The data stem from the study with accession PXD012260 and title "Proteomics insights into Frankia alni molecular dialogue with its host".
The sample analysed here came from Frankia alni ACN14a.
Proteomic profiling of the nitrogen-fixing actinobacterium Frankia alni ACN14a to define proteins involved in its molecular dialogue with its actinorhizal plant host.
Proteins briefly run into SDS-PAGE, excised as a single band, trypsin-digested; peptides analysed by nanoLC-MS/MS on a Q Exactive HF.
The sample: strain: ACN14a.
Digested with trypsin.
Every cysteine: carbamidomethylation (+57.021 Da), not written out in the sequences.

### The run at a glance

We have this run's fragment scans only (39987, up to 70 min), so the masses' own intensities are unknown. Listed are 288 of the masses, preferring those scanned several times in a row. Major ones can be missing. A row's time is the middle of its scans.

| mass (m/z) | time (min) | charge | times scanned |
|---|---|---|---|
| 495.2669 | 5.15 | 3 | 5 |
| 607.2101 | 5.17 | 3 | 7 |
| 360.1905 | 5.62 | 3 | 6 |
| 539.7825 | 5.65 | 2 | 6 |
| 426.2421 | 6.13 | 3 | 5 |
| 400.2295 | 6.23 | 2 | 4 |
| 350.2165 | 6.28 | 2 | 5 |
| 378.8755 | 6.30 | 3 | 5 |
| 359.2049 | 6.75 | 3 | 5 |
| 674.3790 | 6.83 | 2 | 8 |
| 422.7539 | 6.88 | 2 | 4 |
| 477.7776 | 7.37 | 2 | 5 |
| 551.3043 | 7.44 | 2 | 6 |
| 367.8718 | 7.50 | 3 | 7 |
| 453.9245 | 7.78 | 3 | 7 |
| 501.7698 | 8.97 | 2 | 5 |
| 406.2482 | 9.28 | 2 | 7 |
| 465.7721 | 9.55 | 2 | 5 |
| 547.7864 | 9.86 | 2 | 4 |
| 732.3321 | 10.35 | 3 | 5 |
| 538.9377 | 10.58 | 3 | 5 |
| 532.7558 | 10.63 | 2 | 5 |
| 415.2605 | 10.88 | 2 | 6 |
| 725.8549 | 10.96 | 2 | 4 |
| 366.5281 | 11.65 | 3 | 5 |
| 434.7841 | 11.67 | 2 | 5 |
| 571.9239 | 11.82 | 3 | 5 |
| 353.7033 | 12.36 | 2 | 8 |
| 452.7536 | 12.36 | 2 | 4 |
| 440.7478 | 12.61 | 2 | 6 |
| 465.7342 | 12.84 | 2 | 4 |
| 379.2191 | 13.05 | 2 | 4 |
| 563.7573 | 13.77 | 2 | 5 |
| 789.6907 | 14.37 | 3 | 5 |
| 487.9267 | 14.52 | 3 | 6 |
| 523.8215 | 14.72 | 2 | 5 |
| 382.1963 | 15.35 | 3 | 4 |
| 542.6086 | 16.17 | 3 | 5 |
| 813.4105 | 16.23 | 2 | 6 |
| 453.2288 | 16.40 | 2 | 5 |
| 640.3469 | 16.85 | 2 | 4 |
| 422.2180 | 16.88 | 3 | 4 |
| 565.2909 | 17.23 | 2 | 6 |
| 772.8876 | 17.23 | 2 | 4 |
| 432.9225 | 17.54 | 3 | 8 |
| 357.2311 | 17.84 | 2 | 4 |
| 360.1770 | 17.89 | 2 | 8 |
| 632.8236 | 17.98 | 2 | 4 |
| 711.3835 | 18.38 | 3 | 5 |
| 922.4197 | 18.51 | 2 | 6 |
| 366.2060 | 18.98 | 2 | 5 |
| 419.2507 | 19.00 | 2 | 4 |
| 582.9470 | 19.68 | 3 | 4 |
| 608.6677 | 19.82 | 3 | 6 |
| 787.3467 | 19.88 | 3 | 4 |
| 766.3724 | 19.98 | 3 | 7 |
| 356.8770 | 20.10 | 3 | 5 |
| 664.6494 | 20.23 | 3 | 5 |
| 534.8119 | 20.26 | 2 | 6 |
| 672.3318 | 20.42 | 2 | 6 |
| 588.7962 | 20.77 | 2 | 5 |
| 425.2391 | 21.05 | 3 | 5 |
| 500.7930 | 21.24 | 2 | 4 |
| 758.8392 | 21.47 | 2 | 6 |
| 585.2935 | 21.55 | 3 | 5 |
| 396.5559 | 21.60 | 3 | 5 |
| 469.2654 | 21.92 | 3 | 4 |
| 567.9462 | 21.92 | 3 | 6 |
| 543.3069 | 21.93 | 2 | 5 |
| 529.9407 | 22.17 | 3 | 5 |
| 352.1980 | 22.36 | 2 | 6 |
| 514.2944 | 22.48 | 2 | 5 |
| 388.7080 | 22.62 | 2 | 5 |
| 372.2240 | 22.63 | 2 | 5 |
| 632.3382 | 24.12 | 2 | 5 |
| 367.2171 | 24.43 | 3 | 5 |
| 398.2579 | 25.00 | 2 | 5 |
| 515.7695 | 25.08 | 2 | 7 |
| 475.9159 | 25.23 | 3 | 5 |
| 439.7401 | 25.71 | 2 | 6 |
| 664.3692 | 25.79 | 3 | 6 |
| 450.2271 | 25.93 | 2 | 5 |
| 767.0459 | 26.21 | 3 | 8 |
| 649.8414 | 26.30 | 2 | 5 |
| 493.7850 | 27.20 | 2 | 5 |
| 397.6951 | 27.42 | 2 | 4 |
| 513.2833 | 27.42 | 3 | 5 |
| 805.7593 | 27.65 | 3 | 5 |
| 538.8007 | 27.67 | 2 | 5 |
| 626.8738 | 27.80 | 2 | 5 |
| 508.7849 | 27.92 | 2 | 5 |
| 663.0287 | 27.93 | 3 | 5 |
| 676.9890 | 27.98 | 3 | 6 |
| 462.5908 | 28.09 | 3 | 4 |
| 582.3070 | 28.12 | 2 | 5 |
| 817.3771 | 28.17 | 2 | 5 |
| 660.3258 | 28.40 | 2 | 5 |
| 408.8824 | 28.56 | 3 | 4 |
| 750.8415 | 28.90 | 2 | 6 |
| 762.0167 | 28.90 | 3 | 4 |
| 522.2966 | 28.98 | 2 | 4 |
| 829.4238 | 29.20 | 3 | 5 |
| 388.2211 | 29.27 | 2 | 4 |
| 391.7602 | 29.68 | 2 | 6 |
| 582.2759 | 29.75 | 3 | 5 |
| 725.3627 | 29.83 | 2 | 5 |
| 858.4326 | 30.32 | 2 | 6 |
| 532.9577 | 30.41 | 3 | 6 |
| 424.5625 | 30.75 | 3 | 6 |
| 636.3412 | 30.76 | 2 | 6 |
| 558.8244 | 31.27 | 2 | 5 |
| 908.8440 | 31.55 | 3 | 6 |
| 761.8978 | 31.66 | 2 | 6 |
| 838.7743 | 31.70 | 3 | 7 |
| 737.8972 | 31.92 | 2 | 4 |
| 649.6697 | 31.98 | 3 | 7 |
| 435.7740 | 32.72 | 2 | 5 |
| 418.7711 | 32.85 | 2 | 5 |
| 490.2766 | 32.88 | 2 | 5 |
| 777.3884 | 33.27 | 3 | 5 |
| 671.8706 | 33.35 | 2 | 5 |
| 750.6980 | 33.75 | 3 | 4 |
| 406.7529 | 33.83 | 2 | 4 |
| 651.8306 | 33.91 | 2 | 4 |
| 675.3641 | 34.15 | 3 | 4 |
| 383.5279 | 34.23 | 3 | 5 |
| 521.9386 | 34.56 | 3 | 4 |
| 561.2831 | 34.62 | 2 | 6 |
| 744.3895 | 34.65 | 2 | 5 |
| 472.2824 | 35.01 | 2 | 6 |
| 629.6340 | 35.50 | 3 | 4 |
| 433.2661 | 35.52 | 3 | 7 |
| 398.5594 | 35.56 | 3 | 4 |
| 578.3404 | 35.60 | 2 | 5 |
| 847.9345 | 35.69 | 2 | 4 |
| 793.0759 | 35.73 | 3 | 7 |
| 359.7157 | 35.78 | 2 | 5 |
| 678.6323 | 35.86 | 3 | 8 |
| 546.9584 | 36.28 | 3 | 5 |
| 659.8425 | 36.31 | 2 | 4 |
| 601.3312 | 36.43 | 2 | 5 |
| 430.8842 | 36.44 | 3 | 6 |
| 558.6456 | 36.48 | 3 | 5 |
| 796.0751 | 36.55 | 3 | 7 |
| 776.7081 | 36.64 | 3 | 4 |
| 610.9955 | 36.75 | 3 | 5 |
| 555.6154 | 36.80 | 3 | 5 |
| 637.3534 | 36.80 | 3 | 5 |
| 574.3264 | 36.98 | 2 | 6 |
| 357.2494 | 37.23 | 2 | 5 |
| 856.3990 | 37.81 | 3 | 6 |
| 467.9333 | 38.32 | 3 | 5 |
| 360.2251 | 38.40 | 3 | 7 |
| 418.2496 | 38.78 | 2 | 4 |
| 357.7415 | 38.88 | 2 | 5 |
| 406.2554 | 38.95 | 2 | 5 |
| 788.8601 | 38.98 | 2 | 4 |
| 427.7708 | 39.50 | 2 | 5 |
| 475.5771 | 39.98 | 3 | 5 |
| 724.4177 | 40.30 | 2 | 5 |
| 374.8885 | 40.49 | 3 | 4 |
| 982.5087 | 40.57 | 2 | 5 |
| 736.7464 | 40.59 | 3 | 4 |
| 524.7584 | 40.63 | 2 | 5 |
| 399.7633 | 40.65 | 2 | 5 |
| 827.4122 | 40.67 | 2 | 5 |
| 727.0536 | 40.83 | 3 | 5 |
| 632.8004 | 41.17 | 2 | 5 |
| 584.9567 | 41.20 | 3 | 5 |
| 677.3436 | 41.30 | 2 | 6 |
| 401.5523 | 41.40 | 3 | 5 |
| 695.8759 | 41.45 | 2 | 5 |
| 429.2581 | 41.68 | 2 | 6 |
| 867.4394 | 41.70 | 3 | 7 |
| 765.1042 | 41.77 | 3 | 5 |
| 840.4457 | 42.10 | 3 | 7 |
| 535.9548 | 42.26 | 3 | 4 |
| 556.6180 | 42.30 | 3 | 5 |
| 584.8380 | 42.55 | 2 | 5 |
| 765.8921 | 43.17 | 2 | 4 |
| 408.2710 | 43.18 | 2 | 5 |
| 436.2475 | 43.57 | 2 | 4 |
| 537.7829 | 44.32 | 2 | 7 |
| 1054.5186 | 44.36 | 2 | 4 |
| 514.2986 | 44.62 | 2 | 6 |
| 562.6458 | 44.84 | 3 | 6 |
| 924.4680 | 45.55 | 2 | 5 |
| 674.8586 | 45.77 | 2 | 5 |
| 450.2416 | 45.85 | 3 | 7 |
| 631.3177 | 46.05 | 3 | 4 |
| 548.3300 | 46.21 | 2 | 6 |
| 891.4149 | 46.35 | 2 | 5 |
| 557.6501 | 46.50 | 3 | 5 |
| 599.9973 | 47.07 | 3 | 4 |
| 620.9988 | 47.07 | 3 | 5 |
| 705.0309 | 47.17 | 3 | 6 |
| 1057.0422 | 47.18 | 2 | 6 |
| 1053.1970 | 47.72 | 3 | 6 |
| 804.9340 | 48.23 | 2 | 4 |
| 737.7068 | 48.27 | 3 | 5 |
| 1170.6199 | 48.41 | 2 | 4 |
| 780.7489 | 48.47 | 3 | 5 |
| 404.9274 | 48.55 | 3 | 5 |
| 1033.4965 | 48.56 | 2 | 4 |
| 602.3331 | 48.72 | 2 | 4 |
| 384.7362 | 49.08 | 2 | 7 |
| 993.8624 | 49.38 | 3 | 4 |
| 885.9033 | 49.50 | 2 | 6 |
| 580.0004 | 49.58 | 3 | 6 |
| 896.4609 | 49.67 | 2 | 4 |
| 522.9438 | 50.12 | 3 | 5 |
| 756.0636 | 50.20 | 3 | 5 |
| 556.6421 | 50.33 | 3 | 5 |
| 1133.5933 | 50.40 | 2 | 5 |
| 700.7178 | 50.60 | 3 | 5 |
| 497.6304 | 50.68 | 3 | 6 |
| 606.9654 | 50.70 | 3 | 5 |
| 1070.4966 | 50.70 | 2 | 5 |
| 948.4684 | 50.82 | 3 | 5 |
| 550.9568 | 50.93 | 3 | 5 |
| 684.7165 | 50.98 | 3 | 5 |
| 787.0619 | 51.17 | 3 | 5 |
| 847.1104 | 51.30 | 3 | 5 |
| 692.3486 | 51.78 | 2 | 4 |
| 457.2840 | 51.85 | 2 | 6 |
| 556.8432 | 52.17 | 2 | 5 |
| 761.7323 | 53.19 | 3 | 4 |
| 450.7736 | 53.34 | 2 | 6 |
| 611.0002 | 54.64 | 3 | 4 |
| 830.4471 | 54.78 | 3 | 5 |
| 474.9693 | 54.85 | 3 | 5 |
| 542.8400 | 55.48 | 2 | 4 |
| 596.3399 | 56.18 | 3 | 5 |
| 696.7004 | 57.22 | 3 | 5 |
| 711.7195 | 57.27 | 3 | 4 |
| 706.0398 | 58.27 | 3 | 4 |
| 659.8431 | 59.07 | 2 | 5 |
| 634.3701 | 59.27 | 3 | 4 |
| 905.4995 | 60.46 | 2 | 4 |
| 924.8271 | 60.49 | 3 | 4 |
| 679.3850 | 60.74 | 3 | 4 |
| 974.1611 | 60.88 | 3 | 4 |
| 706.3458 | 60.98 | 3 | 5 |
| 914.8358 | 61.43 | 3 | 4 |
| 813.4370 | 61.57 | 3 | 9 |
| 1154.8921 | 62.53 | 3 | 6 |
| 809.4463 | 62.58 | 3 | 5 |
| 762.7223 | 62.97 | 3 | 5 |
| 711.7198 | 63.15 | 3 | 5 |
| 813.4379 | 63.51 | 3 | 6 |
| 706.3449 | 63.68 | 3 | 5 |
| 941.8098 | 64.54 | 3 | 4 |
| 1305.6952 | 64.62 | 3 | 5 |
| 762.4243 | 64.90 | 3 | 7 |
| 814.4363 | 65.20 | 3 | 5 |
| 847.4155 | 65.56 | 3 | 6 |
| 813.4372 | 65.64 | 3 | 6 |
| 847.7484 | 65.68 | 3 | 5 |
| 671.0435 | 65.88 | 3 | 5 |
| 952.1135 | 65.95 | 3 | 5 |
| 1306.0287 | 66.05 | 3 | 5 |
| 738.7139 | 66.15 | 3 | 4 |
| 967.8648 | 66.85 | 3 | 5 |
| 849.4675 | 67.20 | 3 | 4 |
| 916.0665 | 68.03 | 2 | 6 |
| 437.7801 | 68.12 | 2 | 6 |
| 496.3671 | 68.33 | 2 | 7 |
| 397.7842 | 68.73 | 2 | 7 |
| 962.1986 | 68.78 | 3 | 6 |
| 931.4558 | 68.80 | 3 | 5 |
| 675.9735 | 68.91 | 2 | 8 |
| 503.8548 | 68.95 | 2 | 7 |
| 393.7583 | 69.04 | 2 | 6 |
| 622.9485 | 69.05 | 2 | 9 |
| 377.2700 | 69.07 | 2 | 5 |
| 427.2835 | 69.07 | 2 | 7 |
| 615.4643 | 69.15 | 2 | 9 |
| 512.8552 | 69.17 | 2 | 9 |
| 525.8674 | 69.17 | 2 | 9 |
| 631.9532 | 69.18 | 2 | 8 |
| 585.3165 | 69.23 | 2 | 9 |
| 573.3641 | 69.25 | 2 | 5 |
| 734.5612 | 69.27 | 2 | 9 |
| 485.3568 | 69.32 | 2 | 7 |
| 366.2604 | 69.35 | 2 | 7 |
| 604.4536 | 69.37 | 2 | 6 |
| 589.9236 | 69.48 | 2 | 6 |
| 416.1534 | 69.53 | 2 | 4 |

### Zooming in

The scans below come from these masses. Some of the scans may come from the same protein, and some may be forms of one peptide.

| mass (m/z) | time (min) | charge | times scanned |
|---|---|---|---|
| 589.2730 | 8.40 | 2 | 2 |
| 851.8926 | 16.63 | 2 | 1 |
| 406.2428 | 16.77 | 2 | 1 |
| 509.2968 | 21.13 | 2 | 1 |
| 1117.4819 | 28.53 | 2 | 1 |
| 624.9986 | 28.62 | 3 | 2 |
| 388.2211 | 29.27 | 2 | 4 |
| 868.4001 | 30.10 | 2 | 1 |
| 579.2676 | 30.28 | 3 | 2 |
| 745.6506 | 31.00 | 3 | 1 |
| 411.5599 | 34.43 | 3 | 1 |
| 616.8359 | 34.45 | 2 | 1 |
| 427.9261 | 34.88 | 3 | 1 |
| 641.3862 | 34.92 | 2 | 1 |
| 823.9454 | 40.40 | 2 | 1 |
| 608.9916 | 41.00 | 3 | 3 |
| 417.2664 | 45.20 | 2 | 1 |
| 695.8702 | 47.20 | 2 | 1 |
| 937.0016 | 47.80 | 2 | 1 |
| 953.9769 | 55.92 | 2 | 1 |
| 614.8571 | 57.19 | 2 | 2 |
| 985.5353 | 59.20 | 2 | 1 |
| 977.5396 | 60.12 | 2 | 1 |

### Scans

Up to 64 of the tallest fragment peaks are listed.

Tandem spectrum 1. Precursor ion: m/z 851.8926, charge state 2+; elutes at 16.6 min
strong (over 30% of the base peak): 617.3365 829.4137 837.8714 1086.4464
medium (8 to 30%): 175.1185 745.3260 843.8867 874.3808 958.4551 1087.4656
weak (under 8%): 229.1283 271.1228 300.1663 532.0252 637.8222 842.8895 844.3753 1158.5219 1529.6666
What each peak is:
175.1185: y1
617.3365: y7
829.4137: y9
958.4551: y10
745.3260: b6
1086.4464: b9
229.1283: y2-NH3
300.1663: y3-NH3
271.1228: b2-NH3
842.8895: precursor-H2O 2+
Possible sequences:
* MREQAEEPDAAASAAR, probability 90%
Source protein: Purine nucleoside phosphorylase (deoD, Q0RRF7)

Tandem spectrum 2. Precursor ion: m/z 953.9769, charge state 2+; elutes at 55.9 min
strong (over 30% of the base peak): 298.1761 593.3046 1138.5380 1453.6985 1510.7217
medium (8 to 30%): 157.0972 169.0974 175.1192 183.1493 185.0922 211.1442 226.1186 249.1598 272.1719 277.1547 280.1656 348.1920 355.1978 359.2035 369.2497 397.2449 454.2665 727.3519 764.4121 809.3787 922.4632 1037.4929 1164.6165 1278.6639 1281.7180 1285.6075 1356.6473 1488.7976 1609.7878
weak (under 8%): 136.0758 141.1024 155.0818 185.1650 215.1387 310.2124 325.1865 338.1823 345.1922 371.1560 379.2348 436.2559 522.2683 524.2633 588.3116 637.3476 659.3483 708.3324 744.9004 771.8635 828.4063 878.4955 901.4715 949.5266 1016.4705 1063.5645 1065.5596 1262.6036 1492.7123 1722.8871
What each peak is:
175.1192: y1
272.1719: y2
359.2035: y3
522.2683: y4
593.3046: y5
708.3324: y6
809.3787: y7
922.4632: y8
1037.4929: y9
1138.5380: y10
1285.6075: y11
1356.6473: y12
1453.6985: y13
727.3519: y13 2+
1510.7217: y14
1609.7878: y15
185.0922: b2
298.1761: b3
397.2449: b4
454.2665: b5
1492.7123: y14-H2O
280.1656: b3-H2O
379.2348: b4-H2O
436.2559: b5-H2O
157.0972: a2
369.2497: a4
141.1024: int(PA-CO)
155.0818: int(GP)
169.0974: int(PA)
183.1493: int(PL-CO)
211.1442: int(PL)
215.1387: int(LT)
226.1186: int(GPA)
310.2124: int(PLV)
325.1865: int(VGPA)
136.0758: imm(Y)
Possible sequences:
* SPLVGPAFTDLTDAYSPR, probability 99%
Source protein: Purine nucleoside phosphorylase (deoD, Q0RRF7)

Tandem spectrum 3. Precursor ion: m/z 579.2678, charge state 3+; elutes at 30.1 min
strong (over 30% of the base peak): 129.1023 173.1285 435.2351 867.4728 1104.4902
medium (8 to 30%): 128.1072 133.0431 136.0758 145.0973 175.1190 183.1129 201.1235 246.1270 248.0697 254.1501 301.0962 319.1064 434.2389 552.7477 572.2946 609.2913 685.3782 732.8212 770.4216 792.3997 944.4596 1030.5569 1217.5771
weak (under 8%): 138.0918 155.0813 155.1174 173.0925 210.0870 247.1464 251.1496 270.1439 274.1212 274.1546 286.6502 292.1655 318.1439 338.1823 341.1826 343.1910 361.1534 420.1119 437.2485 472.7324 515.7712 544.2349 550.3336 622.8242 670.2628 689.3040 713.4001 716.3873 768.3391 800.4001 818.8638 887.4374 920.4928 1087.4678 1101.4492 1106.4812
What each peak is:
175.1190: y1
338.1823: y2
435.2351: y3
572.2946: y4
286.6502: y4 2+
685.3782: y5
343.1910: y5 2+
800.4001: y6
887.4374: y7
944.4596: y8
472.7324: y8 2+
1104.4902: y9
552.7477: y9 2+
1217.5771: y10
609.2913: y10 2+
689.3040: y11 2+
732.8212: y12 2+
768.3391: y13 2+
818.8638: y14 2+
201.1235: b2
1087.4678: y9-NH3
544.2349: y9-NH3 2+
183.1129: b2-H2O
254.1501: b3-H2O
341.1826: b4-H2O
173.1285: a2
145.0973: int(TA-CO)
155.0813: int(TA-H2O)
173.0925: int(TA)
246.1270: int(CI-CO)
248.0697: int(SC)
251.1496: int(LH)
274.1212: int(CI)
301.0962: int(ASC-H2O)
319.1064: int(ASC)
361.1534: int(SCI)
133.0431: imm(C(cam))
136.0758: imm(Y)
Possible sequences:
* VTASCICGSDLHPYR, probability 99%
Source protein: Zn-containing alcohol dehydrogenase (FRAAL4829, Q0RGB8)
Likely co-fragmented peptide: KYPGYIYVR, 2+, precursor 579.82. Ions: b2 292.1655, y3 437.2485, y4 550.3336, y5 713.4001, y6 770.4216, y7 867.4728

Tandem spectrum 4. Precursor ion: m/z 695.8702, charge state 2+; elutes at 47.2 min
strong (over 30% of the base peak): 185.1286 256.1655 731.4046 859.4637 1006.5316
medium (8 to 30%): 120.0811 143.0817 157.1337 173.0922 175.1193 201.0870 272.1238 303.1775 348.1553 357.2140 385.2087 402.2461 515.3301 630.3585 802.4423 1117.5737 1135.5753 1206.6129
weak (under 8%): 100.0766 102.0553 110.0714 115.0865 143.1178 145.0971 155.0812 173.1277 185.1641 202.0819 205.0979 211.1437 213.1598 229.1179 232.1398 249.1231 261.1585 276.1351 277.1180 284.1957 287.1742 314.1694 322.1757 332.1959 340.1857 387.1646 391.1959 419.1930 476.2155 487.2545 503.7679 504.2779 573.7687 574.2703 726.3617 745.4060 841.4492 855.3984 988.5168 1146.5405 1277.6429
What each peak is:
175.1193: y1
232.1398: y2
303.1775: y3
402.2461: y4
515.3301: y5
630.3585: y6
731.4046: y7
802.4423: y8
859.4637: y9
1006.5316: y10
503.7679: y10 2+
1135.5753: y11
1206.6129: y12
1277.6429: y13
185.1286: b2
256.1655: b3
385.2087: b4
841.4492: y9-H2O
988.5168: y10-H2O
1117.5737: y11-H2O
157.1337: a2
357.2140: a4
115.0865: int(AA-CO)
143.0817: int(AA)
145.0971: int(AT-CO)
155.0812: int(AT-H2O)
173.0922: int(AT)
185.1641: int(IV-CO)
201.0870: int(AE)
205.0979: int(FG)
213.1598: int(IV)
229.1179: int(DI)
249.1231: int(EF-CO)
272.1238: int(AAE)
276.1351: int(FGA)
277.1180: int(EF)
284.1957: int(IVA)
348.1553: int(AEF)
419.1930: int(AAEF)
102.0553: imm(E)
120.0811: imm(F)
Possible sequences:
* LAAEFGATDIVAGR, probability 99%
Source protein: Zn-containing alcohol dehydrogenase (FRAAL4829, Q0RGB8)

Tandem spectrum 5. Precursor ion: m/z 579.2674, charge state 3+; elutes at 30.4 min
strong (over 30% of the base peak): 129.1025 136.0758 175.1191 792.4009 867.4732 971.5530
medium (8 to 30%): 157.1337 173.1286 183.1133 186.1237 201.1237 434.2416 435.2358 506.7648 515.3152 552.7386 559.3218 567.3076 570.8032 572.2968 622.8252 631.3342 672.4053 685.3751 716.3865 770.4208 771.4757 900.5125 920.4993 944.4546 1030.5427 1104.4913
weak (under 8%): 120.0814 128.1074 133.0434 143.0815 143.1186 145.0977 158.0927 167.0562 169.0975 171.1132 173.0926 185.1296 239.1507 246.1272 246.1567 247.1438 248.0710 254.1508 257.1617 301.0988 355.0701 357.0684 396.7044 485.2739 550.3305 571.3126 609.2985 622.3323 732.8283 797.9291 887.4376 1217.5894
Same precursor as scan 3 and at about the same time. Shared peaks include scan 3's y5, y7, y8, y9, y9 2+, y10, y10 2+ and y12 2+.
What each peak is:
175.1191: y1
435.2358: y3
572.2968: y4
685.3751: y5
887.4376: y7
944.4546: y8
1104.4913: y9
552.7386: y9 2+
1217.5894: y10
609.2985: y10 2+
732.8283: y12 2+
201.1237: b2
158.0927: y1-NH3
183.1133: b2-H2O
254.1508: b3-H2O
173.1286: a2
133.0434: imm(C(cam))
136.0758: imm(Y)
Possible sequences:
* VTASCICGSDLHPYR, probability 99%
Source protein: Zn-containing alcohol dehydrogenase (FRAAL4829, Q0RGB8)

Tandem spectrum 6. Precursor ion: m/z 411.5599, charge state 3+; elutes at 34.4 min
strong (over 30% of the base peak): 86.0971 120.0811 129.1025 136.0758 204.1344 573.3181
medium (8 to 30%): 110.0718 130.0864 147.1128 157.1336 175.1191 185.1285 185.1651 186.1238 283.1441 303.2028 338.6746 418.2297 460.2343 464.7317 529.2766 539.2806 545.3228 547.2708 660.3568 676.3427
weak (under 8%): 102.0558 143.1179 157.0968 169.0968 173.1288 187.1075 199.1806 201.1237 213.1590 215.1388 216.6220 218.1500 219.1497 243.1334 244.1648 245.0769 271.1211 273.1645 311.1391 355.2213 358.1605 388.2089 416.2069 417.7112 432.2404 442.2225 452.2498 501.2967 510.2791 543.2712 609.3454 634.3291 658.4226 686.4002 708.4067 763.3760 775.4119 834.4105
What each peak is:
147.1128: y1
204.1344: y2
303.2028: y3
418.2297: y4
547.2708: y5
660.3568: y6
460.2343: b4
573.3181: b5
686.4002: b6
129.1025: y1-H2O
130.0864: y1-NH3
186.1238: y2-H2O
187.1075: y2-NH3
271.1211: b2-NH3
442.2225: b4-H2O
432.2404: a4
545.3228: a5
157.0968: int(VG)
215.1388: int(TL)
243.1334: int(LE)
245.0769: int(ED)
358.1605: int(LED)
86.0971: imm(L/I)
102.0558: imm(E)
Possible sequences:
* MRATLLEDVGK, probability 99%
Source protein: Zn-containing alcohol dehydrogenase (FRAAL4829, Q0RGB8)
Likely co-fragmented peptide: FYFVHSYAAK, 3+, precursor 411.54. Ions: y2 218.1500, b2 311.1391, y4 452.2498, y5 539.2806, y6 676.3427, y7 775.4119

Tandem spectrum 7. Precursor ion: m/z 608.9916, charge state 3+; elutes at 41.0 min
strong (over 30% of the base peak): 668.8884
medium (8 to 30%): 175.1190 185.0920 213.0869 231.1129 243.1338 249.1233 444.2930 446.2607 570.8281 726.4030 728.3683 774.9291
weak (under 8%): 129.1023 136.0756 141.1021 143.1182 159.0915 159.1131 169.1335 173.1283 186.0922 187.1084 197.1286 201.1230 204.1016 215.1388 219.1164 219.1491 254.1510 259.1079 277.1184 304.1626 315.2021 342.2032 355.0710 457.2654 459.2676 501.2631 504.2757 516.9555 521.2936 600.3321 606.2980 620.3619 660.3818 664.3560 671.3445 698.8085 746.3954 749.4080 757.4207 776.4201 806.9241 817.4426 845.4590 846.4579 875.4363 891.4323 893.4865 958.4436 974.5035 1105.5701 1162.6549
What each peak is:
175.1190: y1
444.2930: y4
757.4207: y7
457.2654: y8 2+
521.2936: y9 2+
570.8281: y10 2+
620.3619: y11 2+
668.8884: y12 2+
726.4030: y13 2+
774.9291: y14 2+
516.9555: y14 3+
277.1184: b2
660.3818: y12-NH3 2+
259.1079: b2-H2O
249.1233: a2
169.1335: int(PV-CO)
185.0920: int(PD-CO)
197.1286: int(PV)
213.0869: int(PD)
Possible sequences:
* EFPDPVVQRPTDAVVR, probability 99%
Source protein: Zn-containing alcohol dehydrogenase (FRAAL4829, Q0RGB8)

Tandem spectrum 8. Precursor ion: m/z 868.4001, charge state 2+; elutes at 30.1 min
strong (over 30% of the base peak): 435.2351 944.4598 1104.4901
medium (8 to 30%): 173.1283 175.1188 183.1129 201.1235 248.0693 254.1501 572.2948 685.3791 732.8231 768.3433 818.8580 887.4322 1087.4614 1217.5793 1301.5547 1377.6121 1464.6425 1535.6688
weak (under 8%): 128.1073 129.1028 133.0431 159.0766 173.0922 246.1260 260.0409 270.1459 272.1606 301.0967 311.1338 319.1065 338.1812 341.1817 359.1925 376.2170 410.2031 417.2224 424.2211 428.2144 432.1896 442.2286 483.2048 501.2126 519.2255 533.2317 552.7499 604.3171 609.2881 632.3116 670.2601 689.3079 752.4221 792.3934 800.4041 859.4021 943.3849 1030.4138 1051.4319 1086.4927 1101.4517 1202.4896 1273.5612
Same neutral mass as scan 3, at another charge and at about the same time. The peaks in common include that scan's y9, y9 2+, y10, y10 2+, y11 2+, y12 2+, y13 2+ and y14 2+.
What each peak is:
175.1188: y1
338.1812: y2
435.2351: y3
572.2948: y4
685.3791: y5
800.4041: y6
887.4322: y7
944.4598: y8
1104.4901: y9
552.7499: y9 2+
1217.5793: y10
609.2881: y10 2+
1377.6121: y11
689.3079: y11 2+
1464.6425: y12
732.8231: y12 2+
1535.6688: y13
768.3433: y13 2+
818.8580: y14 2+
201.1235: b2
272.1606: b3
359.1925: b4
519.2255: b5
632.3116: b6
1051.4319: b10
1301.5547: b12
417.2224: y3-H2O
1086.4927: y9-H2O
1087.4614: y9-NH3
183.1129: b2-H2O
254.1501: b3-H2O
341.1817: b4-H2O
501.2126: b5-H2O
173.1283: a2
604.3171: a6
1273.5612: a12
859.4021: precursor-H2O 2+
159.0766: int(AS)
173.0922: int(TA)
248.0693: int(SC)
301.0967: int(ASC-H2O)
319.1065: int(ASC)
432.1896: int(ASCI)
133.0431: imm(C(cam))
Possible sequences:
* VTASCICGSDLHPYR, probability 99%
Source protein: Zn-containing alcohol dehydrogenase (FRAAL4829, Q0RGB8)

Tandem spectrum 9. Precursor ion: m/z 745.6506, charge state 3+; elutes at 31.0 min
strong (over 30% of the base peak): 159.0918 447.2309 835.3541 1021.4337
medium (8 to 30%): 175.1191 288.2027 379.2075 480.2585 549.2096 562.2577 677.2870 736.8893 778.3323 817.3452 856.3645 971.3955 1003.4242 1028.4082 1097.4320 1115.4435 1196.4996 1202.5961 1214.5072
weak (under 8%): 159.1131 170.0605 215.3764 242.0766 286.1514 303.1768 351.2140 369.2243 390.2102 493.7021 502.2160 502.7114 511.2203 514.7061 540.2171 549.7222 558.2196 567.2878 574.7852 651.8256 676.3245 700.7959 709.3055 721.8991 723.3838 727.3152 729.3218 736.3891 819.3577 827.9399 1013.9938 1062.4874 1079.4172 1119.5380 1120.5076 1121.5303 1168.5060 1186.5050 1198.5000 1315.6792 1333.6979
What each peak is:
175.1191: y1
303.1768: y3
390.2102: y4
447.2309: y5
562.2577: y6
677.2870: y7
778.3323: y8
835.3541: y9
1021.4337: y10
511.2203: y10 2+
1120.5076: y11
379.2075: b4
480.2585: b5
567.2878: b6
727.3152: b7
856.3645: b8
971.3955: b9
1028.4082: b10
514.7061: b10 2+
1115.4435: b11
558.2196: b11 2+
1214.5072: b12
700.7959: b13 2+
286.1514: y3-NH3
817.3452: y9-H2O
1003.4242: y10-H2O
502.2160: y10-H2O 2+
502.7114: y10-NH3 2+
709.3055: b7-H2O
1097.4320: b11-H2O
1196.4996: b12-H2O
351.2140: a4
159.0918: imm(W)
Possible sequences:
* AGLHTSCEN(+0.98)GSVWGTDDGSGAR, probability 99%
Source protein: Zn-containing alcohol dehydrogenase (FRAAL4829, Q0RGB8)

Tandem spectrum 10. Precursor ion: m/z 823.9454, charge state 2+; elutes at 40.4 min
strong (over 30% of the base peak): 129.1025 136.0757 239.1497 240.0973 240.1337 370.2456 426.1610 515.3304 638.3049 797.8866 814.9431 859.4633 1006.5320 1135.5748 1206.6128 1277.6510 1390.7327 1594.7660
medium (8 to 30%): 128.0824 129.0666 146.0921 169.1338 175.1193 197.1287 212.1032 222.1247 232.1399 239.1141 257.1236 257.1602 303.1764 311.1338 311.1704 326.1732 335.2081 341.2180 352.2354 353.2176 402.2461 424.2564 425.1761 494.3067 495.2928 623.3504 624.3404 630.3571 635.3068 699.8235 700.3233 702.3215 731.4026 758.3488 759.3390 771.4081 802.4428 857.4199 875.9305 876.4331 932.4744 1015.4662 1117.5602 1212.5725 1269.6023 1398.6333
Against scan 4, this peptide measures about 256.15 Da heavier. Recurring here: that scan's y6, y7, y8, y9, y10, y11, y12 and y13.
What each peak is:
175.1193: y1
232.1399: y2
303.1764: y3
402.2461: y4
515.3304: y5
630.3571: y6
731.4026: y7
802.4428: y8
859.4633: y9
1006.5320: y10
1135.5748: y11
1206.6128: y12
1277.6510: y13
1390.7327: y14
257.1602: b2
370.2456: b3
1117.5602: y11-H2O
239.1497: b2-H2O
240.1337: b2-NH3
352.2354: b3-H2O
353.2176: b3-NH3
424.2564: b4-NH3
494.3067: b5-H2O
495.2928: b5-NH3
623.3504: b6-H2O
624.3404: b6-NH3
771.4081: b7-NH3
814.9431: precursor-H2O 2+
129.0666: int(GA)
341.2180: int(IVAG)
Possible sequences:
* QKLAAEFGATDIVAGR, probability 99%
Source protein: Zn-containing alcohol dehydrogenase (FRAAL4829, Q0RGB8)
Likely co-fragmented peptide: QQADYIGVPVEGPYKADHYRY, 3+, precursor 823.73. Ions: b2 257.1236, y4 638.3049, y9 1212.5725, y10 1269.6023, y13 1594.7660

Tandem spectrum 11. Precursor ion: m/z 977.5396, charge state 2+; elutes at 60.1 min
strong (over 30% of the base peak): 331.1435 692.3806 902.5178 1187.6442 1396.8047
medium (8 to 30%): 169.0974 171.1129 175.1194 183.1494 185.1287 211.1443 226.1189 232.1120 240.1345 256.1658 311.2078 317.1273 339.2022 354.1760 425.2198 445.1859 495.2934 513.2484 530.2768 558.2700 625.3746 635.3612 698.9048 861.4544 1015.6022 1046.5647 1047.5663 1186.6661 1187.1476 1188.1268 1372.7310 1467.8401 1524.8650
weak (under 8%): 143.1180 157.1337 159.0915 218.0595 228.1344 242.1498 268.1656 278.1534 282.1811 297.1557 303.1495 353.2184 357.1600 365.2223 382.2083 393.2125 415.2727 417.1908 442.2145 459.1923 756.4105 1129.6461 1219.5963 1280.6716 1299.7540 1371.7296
What each peak is:
278.1534: y2
425.2198: y3
635.3612: y5
692.3806: y6
902.5178: y8
1015.6022: y9
1129.6461: y10
1186.6661: y11
1299.7540: y12
1396.8047: y13
698.9048: y13 2+
1467.8401: y14
1524.8650: y15
171.1129: b2
331.1435: b3
558.2700: b6
143.1180: a2
303.1495: a3
530.2768: a6
169.0974: int(AP)
183.1494: int(PL-CO)
211.1443: int(PL)
218.0595: int(GC)
226.1189: int(GAP)
228.1344: int(NL)
268.1656: int(PLG)
282.1811: int(APL)
317.1273: int(GCV)
339.2022: int(GAPL)
382.2083: int(PLGN)
495.2934: int(PLGNL)
625.3746: int(PLGPLF)
Possible sequences:
* LGCVGAPLGNLPLGPLFMK, probability 99%
Source protein: Zn-containing alcohol dehydrogenase (FRAAL4829, Q0RGB8)

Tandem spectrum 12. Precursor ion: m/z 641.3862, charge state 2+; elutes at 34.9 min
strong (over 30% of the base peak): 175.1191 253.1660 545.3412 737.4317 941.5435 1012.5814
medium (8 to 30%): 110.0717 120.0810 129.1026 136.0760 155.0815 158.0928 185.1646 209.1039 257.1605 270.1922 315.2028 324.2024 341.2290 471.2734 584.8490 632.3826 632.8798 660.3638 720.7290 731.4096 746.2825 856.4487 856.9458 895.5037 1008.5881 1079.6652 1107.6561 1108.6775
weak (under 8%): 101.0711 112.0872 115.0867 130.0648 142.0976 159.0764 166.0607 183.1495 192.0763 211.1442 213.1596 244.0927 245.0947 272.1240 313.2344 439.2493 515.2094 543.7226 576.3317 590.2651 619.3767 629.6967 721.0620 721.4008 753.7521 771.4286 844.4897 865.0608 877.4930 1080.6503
What each peak is:
175.1191: y1
545.3412: y5
660.3638: y6
731.4096: y7
844.4897: y8
941.5435: y9
471.2734: y9 2+
1012.5814: y10
584.8490: y11 2+
270.1922: b2
341.2290: b3
737.4317: b7
895.5037: b9
1008.5881: b10
1107.6561: b11
158.0928: y1-NH3
257.1605: y2-NH3
576.3317: y11-NH3 2+
253.1660: b2-NH3
324.2024: b3-NH3
877.4930: b9-H2O
439.2493: b9-H2O 2+
313.2344: a3
1079.6652: a11
632.3826: precursor-H2O 2+
632.8798: precursor-NH3 2+
159.0764: int(GT)
183.1495: int(PL-CO)
185.1646: int(LV-CO)
211.1442: int(PL)
213.1596: int(LV)
244.0927: int(ADG)
112.0872: imm(R-NH3)
Possible sequences:
* IRAPLADGTLVR, probability 99%
Source protein: Zn-containing alcohol dehydrogenase (FRAAL4829, Q0RGB8)

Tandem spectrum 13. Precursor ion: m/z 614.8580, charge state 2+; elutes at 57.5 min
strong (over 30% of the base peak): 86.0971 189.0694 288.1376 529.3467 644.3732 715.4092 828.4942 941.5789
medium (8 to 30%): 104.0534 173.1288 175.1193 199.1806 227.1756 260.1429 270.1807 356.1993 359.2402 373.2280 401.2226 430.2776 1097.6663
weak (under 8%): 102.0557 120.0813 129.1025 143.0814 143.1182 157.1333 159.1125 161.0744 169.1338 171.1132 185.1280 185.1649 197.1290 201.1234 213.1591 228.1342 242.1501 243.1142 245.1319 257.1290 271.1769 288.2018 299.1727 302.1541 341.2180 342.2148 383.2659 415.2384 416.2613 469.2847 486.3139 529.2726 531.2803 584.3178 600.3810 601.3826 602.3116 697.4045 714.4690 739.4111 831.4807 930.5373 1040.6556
What each peak is:
288.2018: y2
359.2402: y3
430.2776: y4
529.3467: y5
644.3732: y6
715.4092: y7
828.4942: y8
941.5789: y9
1040.6556: y10
1097.6663: y11
189.0694: b2
288.1376: b3
401.2226: b4
271.1769: y2-NH3
342.2148: y3-NH3
697.4045: y7-H2O
161.0744: a2
260.1429: a3
373.2280: a4
143.0814: int(AA)
143.1182: int(VA-CO)
157.1333: int(LA-CO)
171.1132: int(VA)
185.1280: int(LA)
185.1649: int(VL-CO)
199.1806: int(LL-CO)
213.1591: int(VL)
227.1756: int(LL)
242.1501: int(VAA)
270.1807: int(GVL)
383.2659: int(GVLL)
86.0971: imm(L/I)
104.0534: imm(M)
Possible sequences:
* MGVLLADVAARL, probability 99%
Source protein: Purine nucleoside phosphorylase (deoD, Q0RRF7)

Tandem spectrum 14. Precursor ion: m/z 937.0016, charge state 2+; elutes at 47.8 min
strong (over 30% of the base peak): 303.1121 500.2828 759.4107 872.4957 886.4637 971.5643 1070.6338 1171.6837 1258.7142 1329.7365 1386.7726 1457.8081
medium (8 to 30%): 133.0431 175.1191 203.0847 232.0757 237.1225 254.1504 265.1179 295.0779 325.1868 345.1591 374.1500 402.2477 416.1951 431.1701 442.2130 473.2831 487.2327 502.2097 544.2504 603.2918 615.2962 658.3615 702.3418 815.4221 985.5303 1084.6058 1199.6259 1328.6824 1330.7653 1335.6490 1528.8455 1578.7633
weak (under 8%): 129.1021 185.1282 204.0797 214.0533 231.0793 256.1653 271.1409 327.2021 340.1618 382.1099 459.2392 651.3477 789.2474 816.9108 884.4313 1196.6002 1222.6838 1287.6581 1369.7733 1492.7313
What each peak is:
175.1191: y1
402.2477: y4
473.2831: y5
658.3615: y7
759.4107: y8
872.4957: y9
971.5643: y10
1070.6338: y11
1171.6837: y12
1258.7142: y13
1386.7726: y15
1457.8081: y16
1528.8455: y17
185.1282: b2
345.1591: b3
416.1951: b4
487.2327: b5
544.2504: b6
615.2962: b7
884.4313: b10-H2O
459.2392: a5
204.0797: int(AC-CO)
232.0757: int(AC)
271.1409: int(AAGA)
303.1121: int(ACA)
374.1500: int(ACAA)
133.0431: imm(C(cam))
Possible sequences:
* LACAAGASTVVLTNAAGGLR, probability 99%
Source protein: Purine nucleoside phosphorylase (deoD, Q0RRF7)

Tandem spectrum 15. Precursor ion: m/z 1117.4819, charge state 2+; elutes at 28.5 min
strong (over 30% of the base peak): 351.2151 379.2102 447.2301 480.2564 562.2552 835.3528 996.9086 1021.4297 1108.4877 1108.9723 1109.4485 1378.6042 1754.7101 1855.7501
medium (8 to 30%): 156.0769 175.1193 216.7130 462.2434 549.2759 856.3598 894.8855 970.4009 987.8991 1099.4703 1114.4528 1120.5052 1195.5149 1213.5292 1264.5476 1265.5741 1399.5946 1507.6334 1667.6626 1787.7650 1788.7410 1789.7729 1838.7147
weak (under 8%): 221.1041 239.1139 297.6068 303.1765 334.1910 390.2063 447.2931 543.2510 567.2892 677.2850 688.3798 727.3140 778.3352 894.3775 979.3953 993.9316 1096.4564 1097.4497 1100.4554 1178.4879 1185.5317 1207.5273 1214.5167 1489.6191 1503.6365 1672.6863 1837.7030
Against scan 9, this peptide measures about 0.98 Da lighter. Shared peaks include that scan's y4, y5, y6, y7, y8, y9, y10 and y11. Moved by the same mass: that scan's b9 to 970.4009, b11 to 1114.4528, b12 to 1213.5292.
What each peak is:
175.1193: y1
303.1765: y3
390.2063: y4
447.2301: y5
562.2552: y6
677.2850: y7
778.3352: y8
835.3528: y9
1021.4297: y10
1120.5052: y11
1207.5273: y12
1264.5476: y13
1378.6042: y14
1507.6334: y15
1667.6626: y16
1754.7101: y17
1855.7501: y18
996.9086: y19 2+
379.2102: b4
480.2564: b5
567.2892: b6
727.3140: b7
856.3598: b8
970.4009: b9
1114.4528: b11
1213.5292: b12
1399.5946: b13
1672.6863: b16
894.3775: b17 2+
1489.6191: y15-H2O
1838.7147: y18-NH3
987.8991: y19-H2O 2+
462.2434: b5-H2O
549.2759: b6-H2O
1096.4564: b11-H2O
1097.4497: b11-NH3
1195.5149: b12-H2O
351.2151: a4
1185.5317: a12
1108.4877: precursor-H2O 2+
1108.9723: precursor-NH3 2+
221.1041: int(HT-H2O)
239.1139: int(HT)
Possible sequences:
* AGLHTSCENGSVWGTDDGSGAR, probability 99%
Source protein: Zn-containing alcohol dehydrogenase (FRAAL4829, Q0RGB8)

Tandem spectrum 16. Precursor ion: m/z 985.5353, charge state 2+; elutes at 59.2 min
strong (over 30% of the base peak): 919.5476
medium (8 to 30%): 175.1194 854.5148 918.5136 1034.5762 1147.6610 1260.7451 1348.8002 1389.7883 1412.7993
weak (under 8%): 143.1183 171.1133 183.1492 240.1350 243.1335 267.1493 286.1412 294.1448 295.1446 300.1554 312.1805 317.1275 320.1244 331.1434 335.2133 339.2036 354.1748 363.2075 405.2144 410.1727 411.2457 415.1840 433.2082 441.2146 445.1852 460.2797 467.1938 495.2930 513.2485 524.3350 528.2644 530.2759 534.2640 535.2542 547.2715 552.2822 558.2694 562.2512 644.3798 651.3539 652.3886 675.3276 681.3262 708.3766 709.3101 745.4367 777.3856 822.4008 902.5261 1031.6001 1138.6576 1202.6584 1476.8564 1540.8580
Compared with scan 11, the neutral mass is about 15.99 Da heavier. Shared peaks include scan 11's b2, b3 and b6. Shifted by that mass: scan 11's y2 to 294.1448, y3 to 441.2146, y5 to 651.3539, y6 to 708.3766, y8 to 918.5136.
What each peak is:
294.1448: y2
441.2146: y3
651.3539: y5
708.3766: y6
918.5136: y8
1031.6001: y9
1202.6584: y11
1412.7993: y13
1540.8580: y15
171.1133: b2
331.1434: b3
558.2694: b6
644.3798: y6-CH4SO
854.5148: y8-CH4SO
1138.6576: y11-CH4SO
1348.8002: y13-CH4SO
1476.8564: y15-CH4SO
143.1183: a2
530.2759: a6
Possible sequences:
* LGCVGAPLGNLPLGPLFM(+15.99)K, probability 99%
Source protein: Zn-containing alcohol dehydrogenase (FRAAL4829, Q0RGB8)
Likely co-fragmented peptide: FFDGLELLDPGLQIVHR, 2+, precursor 985.03. Ions: y1 175.1194, b2 295.1446, y2 312.1805, b3 410.1727, y3 411.2457, b4 467.1938, y4 524.3350, y5 652.3886, b7 822.4008, y8 919.5476, y9 1034.5762, y10 1147.6610, y11 1260.7451, y12 1389.7883

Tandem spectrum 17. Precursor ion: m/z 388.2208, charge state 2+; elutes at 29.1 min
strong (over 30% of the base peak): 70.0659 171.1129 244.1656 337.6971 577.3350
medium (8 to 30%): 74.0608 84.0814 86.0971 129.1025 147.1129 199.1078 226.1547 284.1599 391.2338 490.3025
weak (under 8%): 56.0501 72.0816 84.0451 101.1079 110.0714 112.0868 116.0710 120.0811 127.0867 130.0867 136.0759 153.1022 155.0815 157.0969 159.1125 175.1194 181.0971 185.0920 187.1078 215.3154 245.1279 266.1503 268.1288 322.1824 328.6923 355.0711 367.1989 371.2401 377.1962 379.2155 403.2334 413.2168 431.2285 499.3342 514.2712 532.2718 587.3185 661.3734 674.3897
What each peak is:
147.1129: y1
244.1656: y2
391.2338: y3
490.3025: y4
577.3350: y5
674.3897: y6
337.6971: y6 2+
199.1078: b2
532.2718: b5
129.1025: y1-H2O
130.0867: y1-NH3
226.1547: y2-H2O
328.6923: y6-H2O 2+
181.0971: b2-H2O
268.1288: b3-H2O
367.1989: b4-H2O
514.2712: b5-H2O
74.0608: a1
171.1129: a2
379.2155: precursor-H2O 2+
157.0969: int(PS-CO)
159.1125: int(SV-CO)
185.0920: int(PS)
187.1078: int(SV)
245.1279: int(FP)
266.1503: int(PSV-H2O)
284.1599: int(PSV)
431.2285: int(PSVF)
70.0659: imm(P)
72.0816: imm(V)
84.0814: imm(K-NH3)
101.1079: imm(K)
120.0811: imm(F)
Possible sequences:
* TPSVFPK, probability 99%
Source protein: Zn-containing alcohol dehydrogenase (FRAAL4829, Q0RGB8)

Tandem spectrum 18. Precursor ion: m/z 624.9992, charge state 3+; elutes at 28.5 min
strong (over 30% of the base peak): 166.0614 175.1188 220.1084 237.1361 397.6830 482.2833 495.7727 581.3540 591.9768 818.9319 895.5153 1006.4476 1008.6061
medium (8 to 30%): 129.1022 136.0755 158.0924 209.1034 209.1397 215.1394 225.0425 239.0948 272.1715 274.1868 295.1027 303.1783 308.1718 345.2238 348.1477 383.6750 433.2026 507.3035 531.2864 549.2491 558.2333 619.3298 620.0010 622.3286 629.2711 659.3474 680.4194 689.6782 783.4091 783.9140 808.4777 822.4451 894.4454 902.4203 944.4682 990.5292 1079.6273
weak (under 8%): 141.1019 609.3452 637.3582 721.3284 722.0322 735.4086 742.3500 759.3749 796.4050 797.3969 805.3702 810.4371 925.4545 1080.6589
What each peak is:
175.1188: y1
274.1868: y2
345.2238: y3
482.2833: y4
581.3540: y5
680.4194: y6
808.4777: y7
895.5153: y8
1008.6061: y9
1079.6273: y10
637.3582: y12 2+
783.4091: y14 2+
818.9319: y15 2+
591.9768: y16 3+
237.1361: b2
308.1718: b3
397.6830: b7 2+
433.2026: b8 2+
158.0924: y1-NH3
209.1397: a2
619.3298: precursor-NH3 3+
209.1034: int(HA)
136.0755: imm(Y)
783.9140: y14 2+ M+1
Possible sequences:
* VHAYEGHALSQVVHAVR, probability 99%
Source protein: Purine nucleoside phosphorylase (deoD, Q0RRF7)

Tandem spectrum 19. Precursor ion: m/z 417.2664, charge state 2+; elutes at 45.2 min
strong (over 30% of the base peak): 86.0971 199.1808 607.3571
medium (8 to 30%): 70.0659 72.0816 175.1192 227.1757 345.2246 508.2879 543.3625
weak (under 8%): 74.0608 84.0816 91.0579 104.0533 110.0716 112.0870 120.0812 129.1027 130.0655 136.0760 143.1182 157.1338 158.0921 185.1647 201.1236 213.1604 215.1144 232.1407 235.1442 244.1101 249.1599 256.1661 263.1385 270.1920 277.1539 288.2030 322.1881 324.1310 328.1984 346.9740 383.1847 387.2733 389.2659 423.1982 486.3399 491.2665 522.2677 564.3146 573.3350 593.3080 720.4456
What each peak is:
175.1192: y1
232.1407: y2
345.2246: y3
508.2879: y4
607.3571: y5
720.4456: y6
227.1757: b2
158.0921: y1-NH3
215.1144: y2-NH3
328.1984: y3-NH3
491.2665: y4-NH3
199.1808: a2
185.1647: int(LV-CO)
213.1604: int(LV)
235.1442: int(VY-CO)
249.1599: int(YL-CO)
263.1385: int(VY)
277.1539: int(YL)
72.0816: imm(V)
86.0971: imm(L/I)
112.0870: imm(R-NH3)
136.0760: imm(Y)
Possible sequences:
* LLVYLGR, probability 99%
Source protein: Purine nucleoside phosphorylase (deoD, Q0RRF7)
Likely co-fragmented peptide: HDAVVALGVVIR, 3+, precursor 416.92. Ions: y2 288.2030, b3 324.1310, y3 387.2733, b4 423.1982, y4 486.3399, b5 522.2677, y5 543.3625, b6 593.3080

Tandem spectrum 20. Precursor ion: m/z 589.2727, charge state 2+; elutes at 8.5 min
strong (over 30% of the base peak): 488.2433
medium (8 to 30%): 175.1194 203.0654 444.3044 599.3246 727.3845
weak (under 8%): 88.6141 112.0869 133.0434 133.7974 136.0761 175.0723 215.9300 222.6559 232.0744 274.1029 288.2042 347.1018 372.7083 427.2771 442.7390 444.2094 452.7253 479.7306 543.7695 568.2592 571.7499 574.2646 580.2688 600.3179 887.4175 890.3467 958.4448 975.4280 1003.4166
What each peak is:
175.1194: y1
288.2042: y2
444.3044: y3
372.7083: y6 2+
452.7253: y7 2+
488.2433: y8 2+
203.0654: b2
274.1029: b3
890.3467: b8
1003.4166: b9
427.2771: y3-NH3
599.3246: y5-NH3
727.3845: y6-NH3
887.4175: y7-NH3
444.2094: y7-NH3 2+
958.4448: y8-NH3
479.7306: y8-NH3 2+
175.0723: a2
975.4280: a9
580.2688: precursor-H2O 2+
232.0744: int(AC)
347.1018: int(DAC)
112.0869: imm(R-NH3)
133.0434: imm(C(cam))
Possible sequences:
* SDACQGDRIR, probability 99%
Source protein: Zn-containing alcohol dehydrogenase (FRAAL4829, Q0RGB8)

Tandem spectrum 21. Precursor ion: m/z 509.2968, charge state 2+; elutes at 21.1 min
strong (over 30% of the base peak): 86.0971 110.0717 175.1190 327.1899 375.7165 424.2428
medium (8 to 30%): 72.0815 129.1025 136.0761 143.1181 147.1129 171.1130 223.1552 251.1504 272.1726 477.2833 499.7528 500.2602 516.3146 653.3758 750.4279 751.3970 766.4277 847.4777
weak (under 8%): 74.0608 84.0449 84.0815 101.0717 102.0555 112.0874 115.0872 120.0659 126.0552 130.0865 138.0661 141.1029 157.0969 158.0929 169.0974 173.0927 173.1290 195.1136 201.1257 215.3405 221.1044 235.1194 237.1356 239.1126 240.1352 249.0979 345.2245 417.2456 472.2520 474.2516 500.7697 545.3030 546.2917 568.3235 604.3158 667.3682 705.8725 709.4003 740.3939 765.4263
What each peak is: no assignments
Possible sequences: not identified

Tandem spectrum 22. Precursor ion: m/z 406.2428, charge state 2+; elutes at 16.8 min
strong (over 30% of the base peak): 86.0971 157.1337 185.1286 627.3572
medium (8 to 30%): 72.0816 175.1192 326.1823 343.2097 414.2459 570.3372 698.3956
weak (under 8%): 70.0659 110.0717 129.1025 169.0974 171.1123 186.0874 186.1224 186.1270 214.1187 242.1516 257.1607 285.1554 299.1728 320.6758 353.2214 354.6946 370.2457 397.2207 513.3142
What each peak is:
175.1192: y1
343.2097: y3
414.2459: y4
513.3142: y5
257.1607: y5 2+
570.3372: y6
627.3572: y7
698.3956: y8
185.1286: b2
242.1516: b3
299.1728: b4
326.1823: y3-NH3
397.2207: y4-NH3
157.1337: a2
169.0974: int(AP)
171.1123: int(VA)
186.0874: int(AGG)
214.1187: int(GGV)
285.1554: int(AGGV)
70.0659: imm(P)
72.0816: imm(V)
86.0971: imm(L/I)
Possible sequences:
* LAGGVAPAR, probability 99%
Source protein: Zn-containing alcohol dehydrogenase (FRAAL4829, Q0RGB8)

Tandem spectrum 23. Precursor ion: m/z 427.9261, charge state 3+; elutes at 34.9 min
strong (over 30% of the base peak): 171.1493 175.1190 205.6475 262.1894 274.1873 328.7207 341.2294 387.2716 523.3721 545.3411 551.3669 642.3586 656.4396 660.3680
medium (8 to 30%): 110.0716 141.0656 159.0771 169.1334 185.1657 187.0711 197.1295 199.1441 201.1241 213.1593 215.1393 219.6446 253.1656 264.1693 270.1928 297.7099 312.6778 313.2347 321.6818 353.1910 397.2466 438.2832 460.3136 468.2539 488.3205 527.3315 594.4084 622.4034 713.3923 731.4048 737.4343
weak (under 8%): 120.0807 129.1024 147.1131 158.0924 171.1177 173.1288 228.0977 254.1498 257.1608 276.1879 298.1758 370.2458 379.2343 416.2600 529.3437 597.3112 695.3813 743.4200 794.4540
Same neutral mass as scan 12, in a different charge state and at about the same time. Shared peaks include that scan's b2, b3, b7, y1, y5, y6 and y7.
What each peak is:
175.1190: y1
274.1873: y2
387.2716: y3
488.3205: y4
545.3411: y5
660.3680: y6
731.4048: y7
270.1928: b2
341.2294: b3
171.1177: b3 2+
438.2832: b4
219.6446: b4 2+
551.3669: b5
276.1879: b5 2+
622.4034: b6
737.4343: b7
794.4540: b8
158.0924: y1-NH3
257.1608: y2-NH3
370.2458: y3-NH3
527.3315: y5-H2O
264.1693: y5-H2O 2+
642.3586: y6-H2O
321.6818: y6-H2O 2+
713.3923: y7-H2O
253.1656: b2-NH3
313.2347: a3
523.3721: a5
594.4084: a6
141.0656: int(GT-H2O)
159.0771: int(GT)
185.1657: int(LV-CO)
187.0711: int(AD)
197.1295: int(TL-H2O)
213.1593: int(LV)
215.1393: int(TL)
Possible sequences:
* IRAPLADGTLVR, probability 99%
Source protein: Zn-containing alcohol dehydrogenase (FRAAL4829, Q0RGB8)

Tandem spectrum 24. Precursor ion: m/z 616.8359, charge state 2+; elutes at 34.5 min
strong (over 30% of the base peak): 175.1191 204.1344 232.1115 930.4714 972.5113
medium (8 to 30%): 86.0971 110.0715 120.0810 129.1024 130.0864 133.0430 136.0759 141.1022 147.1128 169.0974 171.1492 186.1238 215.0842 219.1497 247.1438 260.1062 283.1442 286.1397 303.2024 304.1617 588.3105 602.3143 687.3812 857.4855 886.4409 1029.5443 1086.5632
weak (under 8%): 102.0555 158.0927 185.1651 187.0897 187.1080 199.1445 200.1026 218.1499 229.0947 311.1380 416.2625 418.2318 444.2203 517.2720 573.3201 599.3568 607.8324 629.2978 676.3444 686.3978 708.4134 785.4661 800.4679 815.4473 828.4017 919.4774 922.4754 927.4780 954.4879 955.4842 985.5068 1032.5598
The same neutral mass as scan 6, in a different charge state and at about the same time. Recurring here: that scan's b5, b6, y1, y2, y3 and y4.
What each peak is:
147.1128: y1
204.1344: y2
303.2024: y3
418.2318: y4
573.3201: b5
686.3978: b6
815.4473: b7
930.4714: b8
1029.5443: b9
1086.5632: b10
129.1024: y1-H2O
130.0864: y1-NH3
186.1238: y2-H2O
187.1080: y2-NH3
607.8324: precursor-H2O 2+
86.0971: imm(L/I)
102.0555: imm(E)
Possible sequences:
* MRATLLEDVGK, probability 99%
Source protein: Zn-containing alcohol dehydrogenase (FRAAL4829, Q0RGB8)

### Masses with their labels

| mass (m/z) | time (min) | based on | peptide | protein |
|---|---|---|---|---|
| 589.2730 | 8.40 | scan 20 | SDACQGDRIR | Zn-containing alcohol dehydrogenase (Q0RGB8) |
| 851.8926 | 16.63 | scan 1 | MREQAEEPDAAASAAR | deoD |
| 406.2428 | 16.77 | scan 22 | LAGGVAPAR | Zn-containing alcohol dehydrogenase (Q0RGB8) |
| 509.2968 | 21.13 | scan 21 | not assigned | - |
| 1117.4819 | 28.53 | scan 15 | AGLHTSCENGSVWGTDDGSGAR | Zn-containing alcohol dehydrogenase (Q0RGB8) |
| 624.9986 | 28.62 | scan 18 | VHAYEGHALSQVVHAVR | deoD |
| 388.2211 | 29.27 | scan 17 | TPSVFPK | Zn-containing alcohol dehydrogenase (Q0RGB8) |
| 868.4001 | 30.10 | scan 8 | VTASCICGSDLHPYR | Zn-containing alcohol dehydrogenase (Q0RGB8) |
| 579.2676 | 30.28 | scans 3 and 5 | VTASCICGSDLHPYR | Zn-containing alcohol dehydrogenase (Q0RGB8) |
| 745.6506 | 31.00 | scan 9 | AGLHTSCEN(+0.98)GSVWGTDDGSGAR | Zn-containing alcohol dehydrogenase (Q0RGB8) |
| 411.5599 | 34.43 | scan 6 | MRATLLEDVGK | Zn-containing alcohol dehydrogenase (Q0RGB8) |
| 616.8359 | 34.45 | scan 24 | MRATLLEDVGK | Zn-containing alcohol dehydrogenase (Q0RGB8) |
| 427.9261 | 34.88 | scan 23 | IRAPLADGTLVR | Zn-containing alcohol dehydrogenase (Q0RGB8) |
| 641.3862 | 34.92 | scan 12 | IRAPLADGTLVR | Zn-containing alcohol dehydrogenase (Q0RGB8) |
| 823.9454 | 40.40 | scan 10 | QKLAAEFGATDIVAGR | Zn-containing alcohol dehydrogenase (Q0RGB8) |
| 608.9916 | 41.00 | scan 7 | EFPDPVVQRPTDAVVR | Zn-containing alcohol dehydrogenase (Q0RGB8) |
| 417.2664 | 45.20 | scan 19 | LLVYLGR | deoD |
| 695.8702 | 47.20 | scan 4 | LAAEFGATDIVAGR | Zn-containing alcohol dehydrogenase (Q0RGB8) |
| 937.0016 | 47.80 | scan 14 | LACAAGASTVVLTNAAGGLR | deoD |
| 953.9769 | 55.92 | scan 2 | SPLVGPAFTDLTDAYSPR | deoD |
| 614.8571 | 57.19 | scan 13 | MGVLLADVAARL | deoD |
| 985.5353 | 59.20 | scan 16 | LGCVGAPLGNLPLGPLFM(+15.99)K | Zn-containing alcohol dehydrogenase (Q0RGB8) |
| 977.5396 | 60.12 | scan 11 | LGCVGAPLGNLPLGPLFMK | Zn-containing alcohol dehydrogenase (Q0RGB8) |

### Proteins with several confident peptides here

- Scans 1, 2, 13, 14, 18 and 19: 6 peptides of Purine nucleoside phosphorylase (deoD, Q0RRF7). These scans cover residues 1-16, 84-127, 148-165 and 259-270 of its 270 residues.
- Scans 3, 4, 5, 6, 7, 8, 9, 10, 11, 12, 15, 16, 17, 20, 22, 23 and 24: 11 peptides of Zn-containing alcohol dehydrogenase (FRAAL4829, Q0RGB8). These scans cover residues 1-11, 16-46, 49-55, 97-138, 210-225, 267-285 and 289-297 of its 346 residues.